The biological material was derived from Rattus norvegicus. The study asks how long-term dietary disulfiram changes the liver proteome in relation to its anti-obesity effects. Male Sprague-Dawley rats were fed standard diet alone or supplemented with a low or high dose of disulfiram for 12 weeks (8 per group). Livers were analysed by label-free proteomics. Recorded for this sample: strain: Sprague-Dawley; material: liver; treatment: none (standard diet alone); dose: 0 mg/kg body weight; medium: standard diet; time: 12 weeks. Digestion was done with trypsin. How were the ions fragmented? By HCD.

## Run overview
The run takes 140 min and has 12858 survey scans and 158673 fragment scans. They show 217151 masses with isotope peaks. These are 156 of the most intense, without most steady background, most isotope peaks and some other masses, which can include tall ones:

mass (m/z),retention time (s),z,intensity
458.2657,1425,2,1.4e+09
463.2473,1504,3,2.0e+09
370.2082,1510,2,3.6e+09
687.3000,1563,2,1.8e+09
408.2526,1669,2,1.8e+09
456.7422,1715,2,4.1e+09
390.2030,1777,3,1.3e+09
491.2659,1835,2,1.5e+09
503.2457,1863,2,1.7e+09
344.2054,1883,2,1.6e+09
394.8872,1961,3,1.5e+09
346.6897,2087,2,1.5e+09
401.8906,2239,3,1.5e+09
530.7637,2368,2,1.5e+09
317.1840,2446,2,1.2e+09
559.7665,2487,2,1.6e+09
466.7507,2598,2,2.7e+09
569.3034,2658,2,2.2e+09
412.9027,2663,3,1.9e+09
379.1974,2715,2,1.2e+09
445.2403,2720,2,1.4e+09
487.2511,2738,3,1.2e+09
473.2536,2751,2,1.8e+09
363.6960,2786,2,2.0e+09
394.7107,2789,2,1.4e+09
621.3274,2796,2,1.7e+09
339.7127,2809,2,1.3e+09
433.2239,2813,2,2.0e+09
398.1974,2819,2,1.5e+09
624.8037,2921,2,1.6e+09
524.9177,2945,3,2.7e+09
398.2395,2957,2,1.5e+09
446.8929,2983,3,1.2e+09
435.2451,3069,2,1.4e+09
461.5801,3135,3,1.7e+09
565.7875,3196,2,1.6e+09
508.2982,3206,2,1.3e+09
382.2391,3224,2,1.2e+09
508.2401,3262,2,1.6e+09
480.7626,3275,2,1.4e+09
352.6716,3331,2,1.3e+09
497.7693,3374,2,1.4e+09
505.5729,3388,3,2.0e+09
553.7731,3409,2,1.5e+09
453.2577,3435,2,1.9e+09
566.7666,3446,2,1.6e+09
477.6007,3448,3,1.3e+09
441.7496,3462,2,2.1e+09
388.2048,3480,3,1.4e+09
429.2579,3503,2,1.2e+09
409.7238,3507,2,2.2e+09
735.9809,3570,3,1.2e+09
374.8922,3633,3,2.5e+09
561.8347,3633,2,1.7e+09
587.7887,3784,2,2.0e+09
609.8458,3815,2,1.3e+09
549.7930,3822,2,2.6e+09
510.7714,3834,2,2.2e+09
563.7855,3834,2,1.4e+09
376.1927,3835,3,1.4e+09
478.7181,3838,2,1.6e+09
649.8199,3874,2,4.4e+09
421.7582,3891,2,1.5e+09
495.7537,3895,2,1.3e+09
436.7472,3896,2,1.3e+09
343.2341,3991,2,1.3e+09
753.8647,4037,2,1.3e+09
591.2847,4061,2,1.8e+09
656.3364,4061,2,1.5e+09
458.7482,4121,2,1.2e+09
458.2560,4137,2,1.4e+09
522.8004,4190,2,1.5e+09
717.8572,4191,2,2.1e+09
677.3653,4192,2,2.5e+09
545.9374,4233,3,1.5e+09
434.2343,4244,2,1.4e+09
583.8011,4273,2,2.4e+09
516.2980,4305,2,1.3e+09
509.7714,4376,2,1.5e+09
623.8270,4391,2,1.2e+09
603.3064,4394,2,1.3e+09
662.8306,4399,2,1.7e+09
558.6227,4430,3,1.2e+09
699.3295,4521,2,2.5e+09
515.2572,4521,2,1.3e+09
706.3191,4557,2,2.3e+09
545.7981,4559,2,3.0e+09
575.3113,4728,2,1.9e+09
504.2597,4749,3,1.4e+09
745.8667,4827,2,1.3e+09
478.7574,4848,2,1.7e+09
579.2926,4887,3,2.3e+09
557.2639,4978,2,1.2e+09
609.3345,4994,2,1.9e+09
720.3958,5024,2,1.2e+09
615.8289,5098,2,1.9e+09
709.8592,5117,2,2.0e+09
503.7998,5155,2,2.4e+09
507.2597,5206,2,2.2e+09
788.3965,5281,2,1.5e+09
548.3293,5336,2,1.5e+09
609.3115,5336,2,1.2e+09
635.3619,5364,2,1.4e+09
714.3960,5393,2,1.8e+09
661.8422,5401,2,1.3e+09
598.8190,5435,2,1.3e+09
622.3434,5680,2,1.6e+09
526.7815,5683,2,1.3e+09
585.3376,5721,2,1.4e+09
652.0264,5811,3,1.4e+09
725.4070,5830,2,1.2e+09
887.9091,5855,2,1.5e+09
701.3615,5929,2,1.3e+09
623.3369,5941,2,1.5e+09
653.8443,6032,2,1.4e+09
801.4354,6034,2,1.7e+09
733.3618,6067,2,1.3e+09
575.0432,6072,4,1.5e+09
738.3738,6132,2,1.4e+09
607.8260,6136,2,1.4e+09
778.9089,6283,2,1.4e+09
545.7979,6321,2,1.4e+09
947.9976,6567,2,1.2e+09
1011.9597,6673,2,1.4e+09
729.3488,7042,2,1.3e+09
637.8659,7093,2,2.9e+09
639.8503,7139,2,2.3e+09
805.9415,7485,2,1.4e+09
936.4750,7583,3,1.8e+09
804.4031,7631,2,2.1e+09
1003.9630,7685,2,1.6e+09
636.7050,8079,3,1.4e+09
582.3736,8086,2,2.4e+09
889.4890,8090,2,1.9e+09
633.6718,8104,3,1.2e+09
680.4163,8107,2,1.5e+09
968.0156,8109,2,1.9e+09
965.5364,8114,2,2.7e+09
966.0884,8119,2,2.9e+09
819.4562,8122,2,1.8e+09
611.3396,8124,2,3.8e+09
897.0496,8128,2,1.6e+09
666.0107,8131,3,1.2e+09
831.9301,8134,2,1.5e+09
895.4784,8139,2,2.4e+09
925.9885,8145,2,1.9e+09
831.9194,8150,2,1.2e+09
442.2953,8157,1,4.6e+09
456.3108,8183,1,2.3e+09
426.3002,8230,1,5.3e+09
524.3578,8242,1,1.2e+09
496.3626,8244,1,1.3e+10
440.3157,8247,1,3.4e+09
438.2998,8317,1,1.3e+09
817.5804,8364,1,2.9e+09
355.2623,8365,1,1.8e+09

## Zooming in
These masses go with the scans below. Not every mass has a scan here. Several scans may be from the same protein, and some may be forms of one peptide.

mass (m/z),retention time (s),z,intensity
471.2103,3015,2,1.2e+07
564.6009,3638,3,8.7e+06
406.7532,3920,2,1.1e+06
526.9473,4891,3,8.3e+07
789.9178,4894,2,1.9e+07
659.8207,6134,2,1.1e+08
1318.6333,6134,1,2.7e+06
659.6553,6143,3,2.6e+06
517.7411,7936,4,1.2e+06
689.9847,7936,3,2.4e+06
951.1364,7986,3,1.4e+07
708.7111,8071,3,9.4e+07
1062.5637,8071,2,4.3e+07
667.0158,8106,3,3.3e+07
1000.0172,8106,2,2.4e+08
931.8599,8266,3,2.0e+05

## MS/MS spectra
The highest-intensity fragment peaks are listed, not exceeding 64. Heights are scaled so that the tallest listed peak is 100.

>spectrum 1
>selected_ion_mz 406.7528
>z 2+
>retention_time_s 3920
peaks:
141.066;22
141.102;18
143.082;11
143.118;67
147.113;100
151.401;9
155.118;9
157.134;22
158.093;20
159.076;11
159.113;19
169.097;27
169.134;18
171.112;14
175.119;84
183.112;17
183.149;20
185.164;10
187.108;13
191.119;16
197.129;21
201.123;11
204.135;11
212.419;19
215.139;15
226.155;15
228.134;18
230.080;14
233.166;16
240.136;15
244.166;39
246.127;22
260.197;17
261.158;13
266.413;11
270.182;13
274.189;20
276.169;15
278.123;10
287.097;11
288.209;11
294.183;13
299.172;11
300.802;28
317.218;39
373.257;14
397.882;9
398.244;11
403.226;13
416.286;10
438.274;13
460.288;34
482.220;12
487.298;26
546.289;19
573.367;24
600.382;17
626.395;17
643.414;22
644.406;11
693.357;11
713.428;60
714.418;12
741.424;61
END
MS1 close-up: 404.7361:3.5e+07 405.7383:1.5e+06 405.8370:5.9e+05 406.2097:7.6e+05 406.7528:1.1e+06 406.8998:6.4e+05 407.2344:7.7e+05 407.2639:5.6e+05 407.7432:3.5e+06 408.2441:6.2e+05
Best hit: VS(-h2o)ALSVVR
How sure: 0.80
Source protein: Electrogenic aspartate/glutamate antiporter SLC25A13, mitochondrial (Slc25a13, F1LZW6), if the peptide is right
Peak annotations: [(175.119, "y1"), (713.428, "y7"), (460.288, "y4"), (169.097, "b2"), (573.367, "y5"), (274.189, "y2"), (158.093, "y1-NH3"), (141.102, "a2"), (626.395, "y6-H2O"), (240.136, "b3"), (373.257, "y3"), (398.244, "precursor-NH3(2+)"), (644.406, "y6")]

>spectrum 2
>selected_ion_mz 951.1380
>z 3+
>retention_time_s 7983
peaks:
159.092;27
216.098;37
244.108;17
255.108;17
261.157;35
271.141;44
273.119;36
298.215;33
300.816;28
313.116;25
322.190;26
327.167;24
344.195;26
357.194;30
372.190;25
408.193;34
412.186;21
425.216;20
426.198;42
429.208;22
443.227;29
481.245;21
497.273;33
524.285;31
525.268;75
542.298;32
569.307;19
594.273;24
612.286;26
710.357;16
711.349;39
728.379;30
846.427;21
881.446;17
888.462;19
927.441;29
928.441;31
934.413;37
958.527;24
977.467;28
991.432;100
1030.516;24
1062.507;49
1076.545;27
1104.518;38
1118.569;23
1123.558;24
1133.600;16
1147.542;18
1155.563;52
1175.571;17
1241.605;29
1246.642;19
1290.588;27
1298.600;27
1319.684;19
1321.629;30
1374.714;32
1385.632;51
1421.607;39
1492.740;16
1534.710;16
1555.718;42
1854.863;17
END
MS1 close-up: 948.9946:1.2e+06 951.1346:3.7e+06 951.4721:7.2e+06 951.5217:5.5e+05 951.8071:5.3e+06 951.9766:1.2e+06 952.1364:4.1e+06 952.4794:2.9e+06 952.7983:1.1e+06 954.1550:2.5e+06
Best hit: VGNTGLWGLVNNAGISGHLGPNEWM(ox)NK
How sure: 0.99
Source protein: Retinol dehydrogenase 16 (Rdh16, P50170)
Peak annotations: [(991.432, "y8"), (525.268, "b6-NH3"), (1155.563, "y21(2+)"), (1385.632, "y12"), (271.141, "b3"), (711.349, "b7-NH3"), (1104.518, "y9"), (216.098, "int. NT"), (934.413, "y7"), (273.119, "int. GNT"), (261.157, "y2"), (408.193, "y3"), (542.298, "b6"), (524.285, "b6-H2O"), (928.441, "y8-CH4SO+i"), (357.194, "int. GLW"), (1321.629, "y12-CH4SO"), (728.379, "b7"), (927.441, "y8-CH4SO"), (977.467, "y18(2+)"), (159.092, "imm W"), (1298.600, "y11"), (344.195, "a4"), (612.286, "y10-H2O(2+)"), (372.190, "b4"), (1123.558, "y21-CH4SO(2+)"), (594.273, "y4"), (429.208, "b5"), (412.186, "b5-NH3"), (255.108, "int. GNT-H2O"), (1854.863, "y17"), (244.108, "int. WG")]

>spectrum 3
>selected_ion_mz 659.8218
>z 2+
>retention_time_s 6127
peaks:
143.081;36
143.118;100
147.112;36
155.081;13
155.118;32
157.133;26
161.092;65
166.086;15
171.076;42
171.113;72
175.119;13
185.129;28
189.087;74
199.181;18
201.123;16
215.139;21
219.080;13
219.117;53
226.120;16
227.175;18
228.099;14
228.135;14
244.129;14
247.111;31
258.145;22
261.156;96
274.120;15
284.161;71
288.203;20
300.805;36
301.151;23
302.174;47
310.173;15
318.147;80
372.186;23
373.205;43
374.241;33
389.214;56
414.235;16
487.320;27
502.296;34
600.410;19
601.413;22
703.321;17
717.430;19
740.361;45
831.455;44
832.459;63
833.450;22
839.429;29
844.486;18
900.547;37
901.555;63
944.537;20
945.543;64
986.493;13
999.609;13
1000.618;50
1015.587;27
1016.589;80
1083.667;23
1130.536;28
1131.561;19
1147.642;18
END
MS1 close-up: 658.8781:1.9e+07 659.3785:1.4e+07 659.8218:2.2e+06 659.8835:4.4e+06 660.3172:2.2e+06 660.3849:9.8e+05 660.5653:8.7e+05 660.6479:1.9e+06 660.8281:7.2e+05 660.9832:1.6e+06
Best hit: STGSFVGELMYK
How sure: 0.99
Source protein: Electrogenic aspartate/glutamate antiporter SLC25A13, mitochondrial (Slc25a13, F1LZW6)
Peak annotations: [(189.087, "b2"), (161.092, "a2"), (740.361, "y6"), (171.076, "b2-H2O"), (147.112, "y1"), (839.429, "y7"), (1130.536, "y10"), (310.173, "y2"), (228.099, "b3-H2O"), (986.493, "y8")]
Another precursor seems to contribute: TSIAIDTIINQK, 2+, precursor 658.87. Ions: b4 373.205, y3 389.214, y4 502.296, y7 831.455, y8 944.537

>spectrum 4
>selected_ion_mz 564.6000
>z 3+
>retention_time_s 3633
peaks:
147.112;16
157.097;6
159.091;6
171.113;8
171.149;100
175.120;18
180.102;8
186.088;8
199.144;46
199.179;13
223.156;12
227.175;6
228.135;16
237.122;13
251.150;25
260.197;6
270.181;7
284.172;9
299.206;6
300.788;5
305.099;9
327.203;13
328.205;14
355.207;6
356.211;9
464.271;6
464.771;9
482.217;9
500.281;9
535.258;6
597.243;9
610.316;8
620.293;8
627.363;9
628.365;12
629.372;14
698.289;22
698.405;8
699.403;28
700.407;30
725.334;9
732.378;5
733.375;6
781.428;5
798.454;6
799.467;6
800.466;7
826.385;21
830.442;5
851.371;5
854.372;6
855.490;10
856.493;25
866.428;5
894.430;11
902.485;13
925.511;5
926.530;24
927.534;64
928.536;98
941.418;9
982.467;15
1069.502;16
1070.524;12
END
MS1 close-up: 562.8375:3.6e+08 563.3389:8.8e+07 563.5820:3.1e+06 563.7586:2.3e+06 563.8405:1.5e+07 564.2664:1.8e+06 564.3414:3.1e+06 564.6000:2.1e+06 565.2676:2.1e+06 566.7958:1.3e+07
Best hit: AGQTTYSGVTDC(cam)FRK isolated at M+1
How sure: 0.90
Source protein: Electrogenic aspartate/glutamate antiporter SLC25A13, mitochondrial (Slc25a13, F1LZW6)
Peak annotations: [(826.385, "y6"), (147.112, "y1"), (1069.502, "y9"), (982.467, "y8"), (725.334, "y5"), (610.316, "y4"), (535.258, "y9(2+)")]

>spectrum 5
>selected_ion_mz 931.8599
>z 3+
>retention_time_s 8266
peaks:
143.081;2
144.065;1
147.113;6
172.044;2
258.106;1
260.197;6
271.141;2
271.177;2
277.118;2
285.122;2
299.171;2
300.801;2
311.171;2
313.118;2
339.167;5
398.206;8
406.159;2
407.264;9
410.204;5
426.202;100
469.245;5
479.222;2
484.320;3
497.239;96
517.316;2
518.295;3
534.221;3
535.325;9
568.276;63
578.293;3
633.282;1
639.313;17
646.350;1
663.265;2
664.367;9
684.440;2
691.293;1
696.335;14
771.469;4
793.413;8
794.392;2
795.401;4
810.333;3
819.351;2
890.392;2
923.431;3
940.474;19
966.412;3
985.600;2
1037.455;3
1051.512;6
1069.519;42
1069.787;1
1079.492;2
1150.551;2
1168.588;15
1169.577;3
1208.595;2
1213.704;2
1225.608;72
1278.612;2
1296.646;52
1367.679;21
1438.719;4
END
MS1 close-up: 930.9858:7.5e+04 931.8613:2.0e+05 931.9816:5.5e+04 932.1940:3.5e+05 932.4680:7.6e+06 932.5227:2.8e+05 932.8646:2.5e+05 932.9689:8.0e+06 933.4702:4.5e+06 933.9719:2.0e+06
Best hit: (pyro)-QNIASVLDVNLLGM(ox)IEVTLSTVPLVR
How sure: 0.90
Source protein: Retinol dehydrogenase 16 (Rdh16, P50170)
Peak annotations: [(497.239, "b5"), (410.204, "b4"), (339.167, "b3"), (771.469, "y7"), (484.320, "y4"), (578.293, "b6-H2O"), (985.600, "y9"), (479.222, "b5-H2O"), (311.171, "a3"), (1213.704, "y11"), (684.440, "y6")]

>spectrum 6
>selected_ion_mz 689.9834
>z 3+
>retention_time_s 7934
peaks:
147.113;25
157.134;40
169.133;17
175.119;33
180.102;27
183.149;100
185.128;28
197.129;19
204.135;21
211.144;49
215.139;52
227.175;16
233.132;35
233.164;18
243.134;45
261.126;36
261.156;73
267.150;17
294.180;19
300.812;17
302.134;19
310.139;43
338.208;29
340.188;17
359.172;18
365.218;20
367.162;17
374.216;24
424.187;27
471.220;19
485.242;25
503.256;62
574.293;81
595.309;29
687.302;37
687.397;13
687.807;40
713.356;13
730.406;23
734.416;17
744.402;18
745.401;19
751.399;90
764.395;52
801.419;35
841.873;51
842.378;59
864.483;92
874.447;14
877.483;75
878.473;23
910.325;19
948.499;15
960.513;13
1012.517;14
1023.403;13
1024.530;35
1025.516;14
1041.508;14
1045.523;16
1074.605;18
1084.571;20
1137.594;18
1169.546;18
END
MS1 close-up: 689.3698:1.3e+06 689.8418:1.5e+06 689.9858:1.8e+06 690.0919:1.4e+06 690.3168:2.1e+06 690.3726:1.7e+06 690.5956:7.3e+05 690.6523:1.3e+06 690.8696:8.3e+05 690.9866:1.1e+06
Best hit: IAPLEEGM(ox)LPFNLAEAQR and an iron(III) ion in place of three protons (+52.911 Da), position not fixed by the fragments
How sure: 0.85
Source protein: Electrogenic aspartate/glutamate antiporter SLC25A13, mitochondrial (Slc25a13, F1LZW6)
Peak annotations: [(574.293, "y5"), (503.256, "y4"), (157.134, "a2"), (801.419, "y7"), (175.119, "y1"), (185.128, "b2"), (485.242, "y4-H2O"), (374.216, "y3"), (910.325, "b8"), (948.499, "y8"), (1023.403, "b9")]

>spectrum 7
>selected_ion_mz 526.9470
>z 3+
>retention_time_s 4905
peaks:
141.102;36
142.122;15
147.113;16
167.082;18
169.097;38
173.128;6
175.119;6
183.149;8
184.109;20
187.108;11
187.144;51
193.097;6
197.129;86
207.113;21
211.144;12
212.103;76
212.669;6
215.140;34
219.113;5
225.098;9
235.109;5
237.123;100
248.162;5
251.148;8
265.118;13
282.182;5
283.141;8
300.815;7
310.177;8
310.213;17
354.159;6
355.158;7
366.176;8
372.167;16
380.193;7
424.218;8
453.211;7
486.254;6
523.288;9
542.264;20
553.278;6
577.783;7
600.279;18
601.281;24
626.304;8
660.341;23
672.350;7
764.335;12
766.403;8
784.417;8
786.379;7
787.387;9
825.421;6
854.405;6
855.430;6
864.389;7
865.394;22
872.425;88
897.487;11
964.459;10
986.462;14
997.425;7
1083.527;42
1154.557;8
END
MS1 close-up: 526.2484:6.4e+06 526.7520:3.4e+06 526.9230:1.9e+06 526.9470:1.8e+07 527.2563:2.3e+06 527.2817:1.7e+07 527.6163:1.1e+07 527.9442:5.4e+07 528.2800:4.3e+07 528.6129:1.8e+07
Best hit: ITLPAPNPDHVGGYK
How sure: 0.99
Source protein: Electrogenic aspartate/glutamate antiporter SLC25A13, mitochondrial (Slc25a13, F1LZW6)
Peak annotations: [(872.425, "y8"), (197.129, "b2-H2O"), (212.103, "int. PN"), (187.144, "a2"), (1083.527, "y10"), (169.097, "int. PA"), (141.102, "int. PA-CO"), (215.140, "b2"), (660.341, "y6"), (184.109, "int. PN-CO"), (542.264, "y10(2+)"), (310.213, "b3-H2O"), (147.113, "y1"), (986.462, "y9"), (211.144, "int. LP"), (523.288, "y5"), (424.218, "y4"), (1154.557, "y11"), (310.177, "y2"), (183.149, "int. LP-CO"), (626.304, "y12(2+)"), (283.141, "int. APN"), (380.193, "int. PAPN"), (577.783, "y11(2+)"), (854.405, "y8-H2O"), (282.182, "int. LPA")]

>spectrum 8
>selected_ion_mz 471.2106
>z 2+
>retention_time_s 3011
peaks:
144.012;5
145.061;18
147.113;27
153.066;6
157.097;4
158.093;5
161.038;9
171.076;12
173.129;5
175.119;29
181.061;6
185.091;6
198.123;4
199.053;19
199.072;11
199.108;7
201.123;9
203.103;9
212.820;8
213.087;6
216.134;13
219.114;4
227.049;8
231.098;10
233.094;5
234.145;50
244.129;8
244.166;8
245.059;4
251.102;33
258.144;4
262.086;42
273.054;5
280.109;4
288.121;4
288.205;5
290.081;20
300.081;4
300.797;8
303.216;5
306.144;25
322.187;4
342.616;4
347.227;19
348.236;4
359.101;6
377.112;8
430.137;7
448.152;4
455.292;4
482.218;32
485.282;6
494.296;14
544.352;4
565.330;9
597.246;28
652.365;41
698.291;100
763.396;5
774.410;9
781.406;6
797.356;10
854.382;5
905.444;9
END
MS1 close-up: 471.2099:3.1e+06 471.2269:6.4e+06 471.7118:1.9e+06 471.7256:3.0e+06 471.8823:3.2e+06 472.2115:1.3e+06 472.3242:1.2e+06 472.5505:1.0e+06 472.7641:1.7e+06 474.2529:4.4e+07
Best hit: SGVTDC(cam)FR
How sure: 0.99
Source protein: Electrogenic aspartate/glutamate antiporter SLC25A13, mitochondrial (Slc25a13, F1LZW6)
Peak annotations: [(698.291, "y5"), (482.218, "y3"), (175.119, "y1"), (597.246, "y4"), (145.061, "b2"), (216.134, "a3"), (797.356, "y6"), (244.129, "b3"), (377.112, "int. TDC(cam)"), (359.101, "int. TDC(cam)-H2O"), (158.093, "y1-NH3"), (854.382, "y7"), (258.144, "int. GVT"), (322.187, "y2")]

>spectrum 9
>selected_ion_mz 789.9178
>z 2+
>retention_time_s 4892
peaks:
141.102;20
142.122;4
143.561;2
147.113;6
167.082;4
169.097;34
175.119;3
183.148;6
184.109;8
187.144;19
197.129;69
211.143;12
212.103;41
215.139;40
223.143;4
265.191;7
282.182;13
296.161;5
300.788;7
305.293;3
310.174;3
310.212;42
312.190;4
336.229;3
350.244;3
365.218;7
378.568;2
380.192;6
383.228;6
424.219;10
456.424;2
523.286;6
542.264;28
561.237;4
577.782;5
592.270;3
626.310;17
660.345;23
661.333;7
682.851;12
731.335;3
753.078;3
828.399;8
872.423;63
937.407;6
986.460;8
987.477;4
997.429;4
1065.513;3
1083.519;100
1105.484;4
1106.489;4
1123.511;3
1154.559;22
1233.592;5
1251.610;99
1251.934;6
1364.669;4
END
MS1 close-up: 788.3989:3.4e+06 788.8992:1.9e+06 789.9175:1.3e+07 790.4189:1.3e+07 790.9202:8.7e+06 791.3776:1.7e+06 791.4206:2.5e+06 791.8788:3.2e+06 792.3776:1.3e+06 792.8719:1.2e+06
The same neutral mass as scan 7, in a different charge state and at about the same time. The peaks in common include scan 7's y6, y8, y9, y10, y10(2+), y11, y11(2+) and y12(2+).
Best hit: ITLPAPNPDHVGGYK
How sure: 0.99
Source protein: Electrogenic aspartate/glutamate antiporter SLC25A13, mitochondrial (Slc25a13, F1LZW6)
Peak annotations: [(1083.519, "y10"), (1251.610, "y12"), (197.129, "b2-H2O"), (872.423, "y8"), (310.212, "b3-H2O"), (212.103, "int. PN"), (215.139, "b2"), (169.097, "int. PA"), (542.264, "y10(2+)"), (660.345, "y6"), (1154.559, "y11"), (141.102, "int. PA-CO"), (187.144, "a2"), (626.310, "y12(2+)"), (282.182, "int. LPA"), (211.143, "int. LP"), (682.851, "y13(2+)"), (424.219, "y4"), (986.460, "y9"), (184.109, "int. PN-CO"), (523.286, "y5"), (147.113, "y1"), (383.228, "int. TLPA"), (380.192, "int. PAPN"), (183.148, "int. LP-CO"), (1233.592, "y12-H2O"), (577.782, "y11(2+)"), (312.190, "int. TLP"), (561.237, "int. PNPDH"), (1065.513, "y10-H2O"), (310.174, "y2"), (592.270, "int. PAPNPD")]

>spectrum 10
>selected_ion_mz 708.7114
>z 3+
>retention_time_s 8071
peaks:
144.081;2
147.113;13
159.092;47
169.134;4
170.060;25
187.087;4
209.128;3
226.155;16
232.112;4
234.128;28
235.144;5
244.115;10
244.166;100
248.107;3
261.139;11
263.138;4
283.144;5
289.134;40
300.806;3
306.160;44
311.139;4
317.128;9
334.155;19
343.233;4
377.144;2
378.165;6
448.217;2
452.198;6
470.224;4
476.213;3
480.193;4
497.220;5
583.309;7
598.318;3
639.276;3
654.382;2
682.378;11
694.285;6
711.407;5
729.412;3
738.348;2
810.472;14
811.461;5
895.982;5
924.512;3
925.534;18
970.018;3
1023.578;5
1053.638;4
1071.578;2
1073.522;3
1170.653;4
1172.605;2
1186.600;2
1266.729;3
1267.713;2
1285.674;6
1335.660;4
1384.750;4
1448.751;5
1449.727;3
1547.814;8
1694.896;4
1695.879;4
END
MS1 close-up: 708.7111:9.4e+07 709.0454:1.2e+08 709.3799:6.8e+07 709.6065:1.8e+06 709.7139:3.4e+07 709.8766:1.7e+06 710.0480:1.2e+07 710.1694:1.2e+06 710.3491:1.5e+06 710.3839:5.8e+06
Best hit: WFYVDFGGVKPVGSELVPK
How sure: 0.99
Source protein: Electrogenic aspartate/glutamate antiporter SLC25A13, mitochondrial (Slc25a13, F1LZW6)
Peak annotations: [(244.166, "y2"), (159.092, "imm W"), (306.160, "a2"), (334.155, "b2"), (925.534, "y9"), (226.155, "y2-H2O"), (810.472, "y8-H2O"), (147.113, "y1"), (583.309, "int. PVGSEL"), (378.165, "int. YVD"), (283.144, "int. FY-CO"), (895.982, "y17(2+)"), (811.461, "y8-NH3"), (711.407, "y7-H2O"), (497.220, "b3"), (235.144, "int. YV-CO"), (1053.638, "y10"), (311.139, "int. FY"), (343.233, "y3"), (263.138, "int. YV"), (470.224, "int. PVGSE"), (1266.729, "y13"), (729.412, "y7"), (377.144, "int. DFGG"), (654.382, "y6-H2O")]

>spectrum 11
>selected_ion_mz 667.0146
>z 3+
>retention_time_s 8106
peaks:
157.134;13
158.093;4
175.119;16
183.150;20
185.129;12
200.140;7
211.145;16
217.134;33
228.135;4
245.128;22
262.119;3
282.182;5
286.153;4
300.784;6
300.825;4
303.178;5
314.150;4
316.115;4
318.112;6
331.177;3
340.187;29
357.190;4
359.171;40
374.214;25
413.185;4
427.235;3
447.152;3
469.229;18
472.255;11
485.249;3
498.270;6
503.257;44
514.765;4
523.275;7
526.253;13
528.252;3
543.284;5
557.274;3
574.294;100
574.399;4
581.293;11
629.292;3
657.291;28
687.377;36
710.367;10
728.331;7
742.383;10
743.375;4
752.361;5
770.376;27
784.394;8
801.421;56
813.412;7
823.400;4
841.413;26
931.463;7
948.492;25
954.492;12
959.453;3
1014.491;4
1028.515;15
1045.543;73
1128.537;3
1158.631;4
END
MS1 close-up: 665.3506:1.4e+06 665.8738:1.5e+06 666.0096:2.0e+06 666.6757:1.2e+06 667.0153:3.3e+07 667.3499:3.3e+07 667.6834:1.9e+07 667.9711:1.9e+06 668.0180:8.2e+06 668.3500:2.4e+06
Against scan 6, this peptide measures about 68.91 Da lighter. The peaks in common include scan 6's b2, y1, y3, y4, y5, y7 and y8. Moved by the same mass: that scan's b8 to 841.413, b9 to 954.492.
Best hit: IAPLEEGMLPFNLAEAQR
How sure: 0.99
Source protein: Electrogenic aspartate/glutamate antiporter SLC25A13, mitochondrial (Slc25a13, F1LZW6)
Peak annotations: [(574.294, "y5"), (1045.543, "y9"), (801.421, "y7"), (503.257, "y4"), (359.171, "int. PFN"), (687.377, "y6"), (217.134, "int. PF-CO"), (340.187, "int. PLE"), (657.291, "int. PLEEGM"), (841.413, "b8"), (374.214, "y3"), (948.492, "y8"), (245.128, "int. PF"), (183.150, "int. PL-CO"), (469.229, "int. PLEE"), (211.145, "int. PL"), (175.119, "y1"), (1028.515, "y9-NH3"), (157.134, "a2"), (526.253, "int. PLEEG"), (185.129, "b2"), (954.492, "b9"), (472.255, "int. LPFN"), (710.367, "b7"), (784.394, "y7-NH3"), (200.140, "int. NL-CO"), (931.463, "y8-NH3"), (523.275, "y9(2+)"), (813.412, "a8"), (318.112, "int. EGM"), (303.178, "y2"), (282.182, "b3"), (1158.631, "y10"), (286.153, "y2-NH3"), (823.400, "b8-H2O"), (228.135, "int. NL"), (357.190, "y3-NH3"), (158.093, "y1-NH3"), (514.765, "y9-NH3(2+)"), (316.115, "int. EEG"), (262.119, "int. FN"), (557.274, "y5-NH3"), (485.249, "y4-H2O"), (447.152, "int. EEGM")]

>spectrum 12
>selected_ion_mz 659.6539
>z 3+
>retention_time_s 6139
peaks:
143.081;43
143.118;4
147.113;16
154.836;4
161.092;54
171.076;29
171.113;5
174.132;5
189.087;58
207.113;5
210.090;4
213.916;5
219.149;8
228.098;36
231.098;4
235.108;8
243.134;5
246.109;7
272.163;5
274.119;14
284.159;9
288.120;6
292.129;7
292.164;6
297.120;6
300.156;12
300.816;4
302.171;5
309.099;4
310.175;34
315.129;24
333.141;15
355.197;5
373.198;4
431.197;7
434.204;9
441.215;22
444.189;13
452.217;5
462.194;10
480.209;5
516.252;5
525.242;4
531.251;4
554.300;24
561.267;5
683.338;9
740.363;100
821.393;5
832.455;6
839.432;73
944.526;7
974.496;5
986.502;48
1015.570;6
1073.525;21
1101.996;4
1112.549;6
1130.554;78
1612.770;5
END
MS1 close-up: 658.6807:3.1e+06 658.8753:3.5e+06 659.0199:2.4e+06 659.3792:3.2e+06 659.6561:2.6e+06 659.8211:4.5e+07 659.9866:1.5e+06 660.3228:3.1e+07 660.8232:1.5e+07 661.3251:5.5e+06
Best hit: MQNQRSTGSFVGELMYK isolated at M+1
How sure: 0.98
Source protein: Electrogenic aspartate/glutamate antiporter SLC25A13, mitochondrial (Slc25a13, F1LZW6)
Peak annotations: [(740.363, "y6"), (1130.554, "y10"), (839.432, "y7"), (189.087, "int. ST"), (161.092, "int. ST-CO"), (986.502, "y8"), (228.098, "int. STG-H2O"), (310.175, "y2"), (171.076, "int. ST-H2O"), (554.300, "y4"), (441.215, "y3"), (1073.525, "y9"), (147.113, "y1"), (333.141, "int. STGS"), (274.119, "int. GSF-H2O"), (300.156, "int. GEL"), (683.338, "y5"), (235.108, "int. SF"), (431.197, "int. GELM"), (292.129, "int. GSF"), (246.109, "int. STG"), (1112.549, "y10-H2O"), (292.164, "y2-H2O"), (207.113, "int. SF-CO"), (243.134, "int. EL")]

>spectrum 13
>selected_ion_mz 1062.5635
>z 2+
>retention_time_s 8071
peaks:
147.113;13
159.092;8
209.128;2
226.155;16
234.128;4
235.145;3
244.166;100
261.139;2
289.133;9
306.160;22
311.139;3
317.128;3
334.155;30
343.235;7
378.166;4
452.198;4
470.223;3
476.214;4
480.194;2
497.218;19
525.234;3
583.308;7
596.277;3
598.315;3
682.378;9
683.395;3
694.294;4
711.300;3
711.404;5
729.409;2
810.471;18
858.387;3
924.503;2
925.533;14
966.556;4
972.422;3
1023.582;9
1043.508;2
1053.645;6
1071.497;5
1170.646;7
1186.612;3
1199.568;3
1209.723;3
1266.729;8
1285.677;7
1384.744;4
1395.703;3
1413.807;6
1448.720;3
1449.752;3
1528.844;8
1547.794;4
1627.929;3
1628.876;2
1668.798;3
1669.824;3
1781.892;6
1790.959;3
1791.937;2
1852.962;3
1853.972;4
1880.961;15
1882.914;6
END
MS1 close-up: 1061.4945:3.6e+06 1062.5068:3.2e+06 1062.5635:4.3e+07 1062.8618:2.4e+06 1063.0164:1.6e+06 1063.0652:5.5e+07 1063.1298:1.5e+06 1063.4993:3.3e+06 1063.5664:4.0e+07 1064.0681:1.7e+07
Same neutral mass as scan 10, at another charge and at about the same time. Recurring here: scan 10's b3, y1, y2, y3, y7, y9, y10 and y13.
Best hit: WFYVDFGGVKPVGSELVPK
How sure: 0.99
Source protein: Electrogenic aspartate/glutamate antiporter SLC25A13, mitochondrial (Slc25a13, F1LZW6)
Peak annotations: [(244.166, "y2"), (334.155, "b2"), (306.160, "a2"), (497.218, "b3"), (810.471, "y8-H2O"), (226.155, "y2-H2O"), (1880.961, "b17"), (925.533, "y9"), (147.113, "y1"), (159.092, "imm W"), (1266.729, "y13"), (1528.844, "y15"), (343.235, "y3"), (583.308, "int. PVGSEL"), (1413.807, "y14"), (1053.645, "y10"), (1781.892, "b16"), (1071.497, "b9"), (711.404, "y7-H2O"), (378.166, "int. YVD"), (1853.972, "a17+i"), (1668.798, "b15"), (1209.723, "y12"), (470.223, "int. PVGSE"), (1627.929, "y16"), (525.234, "int. FYVD"), (1790.959, "y17"), (858.387, "b6"), (596.277, "b4"), (972.422, "b8"), (711.300, "b5"), (1852.962, "a17"), (311.139, "int. FY"), (1199.568, "b10"), (1395.703, "b12"), (729.409, "y7")]

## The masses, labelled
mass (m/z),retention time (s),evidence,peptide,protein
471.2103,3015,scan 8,SGVTDC(cam)FR,Slc25a13
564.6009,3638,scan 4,AGQTTYSGVTDC(cam)FRK isolated at M+1,Slc25a13
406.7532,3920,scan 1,VS(-h2o)ALSVVR (uncertain),"Slc25a13, if the peptide is right"
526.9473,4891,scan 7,ITLPAPNPDHVGGYK,Slc25a13
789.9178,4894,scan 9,ITLPAPNPDHVGGYK,Slc25a13
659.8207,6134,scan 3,STGSFVGELMYK,Slc25a13
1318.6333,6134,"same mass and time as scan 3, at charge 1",STGSFVGELMYK,Slc25a13
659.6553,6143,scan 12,MQNQRSTGSFVGELMYK isolated at M+1,Slc25a13
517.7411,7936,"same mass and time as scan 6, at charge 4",IAPLEEGM(ox)LPFNLAEAQR + an iron(III) ion in place of three protons (+52.911 Da) (site open),Slc25a13
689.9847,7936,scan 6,IAPLEEGM(ox)LPFNLAEAQR with an iron(III) ion in place of three protons (+52.911 Da) (unlocalised),Slc25a13
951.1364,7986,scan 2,VGNTGLWGLVNNAGISGHLGPNEWM(ox)NK,Rdh16
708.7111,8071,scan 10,WFYVDFGGVKPVGSELVPK,Slc25a13
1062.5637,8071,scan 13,WFYVDFGGVKPVGSELVPK,Slc25a13
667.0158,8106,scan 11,IAPLEEGMLPFNLAEAQR,Slc25a13
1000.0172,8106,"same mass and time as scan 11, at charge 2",IAPLEEGMLPFNLAEAQR,Slc25a13
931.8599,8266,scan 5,(pyro)-QNIASVLDVNLLGM(ox)IEVTLSTVPLVR,Rdh16

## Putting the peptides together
- Scans 2 and 5: 2 peptides of Retinol dehydrogenase 16 (Rdh16, P50170). These scans cover residues 101-153 of its 317 residues.
- Scans 3, 4, 6, 7, 8, 9, 10, 11, 12 and 13: 7 peptides of Electrogenic aspartate/glutamate antiporter SLC25A13, mitochondrial (Slc25a13, F1LZW6). These scans cover residues 293-310, 357-373, 555-569, 607-625 and 628-642 of its 676 residues. Scan 1 may belong here too.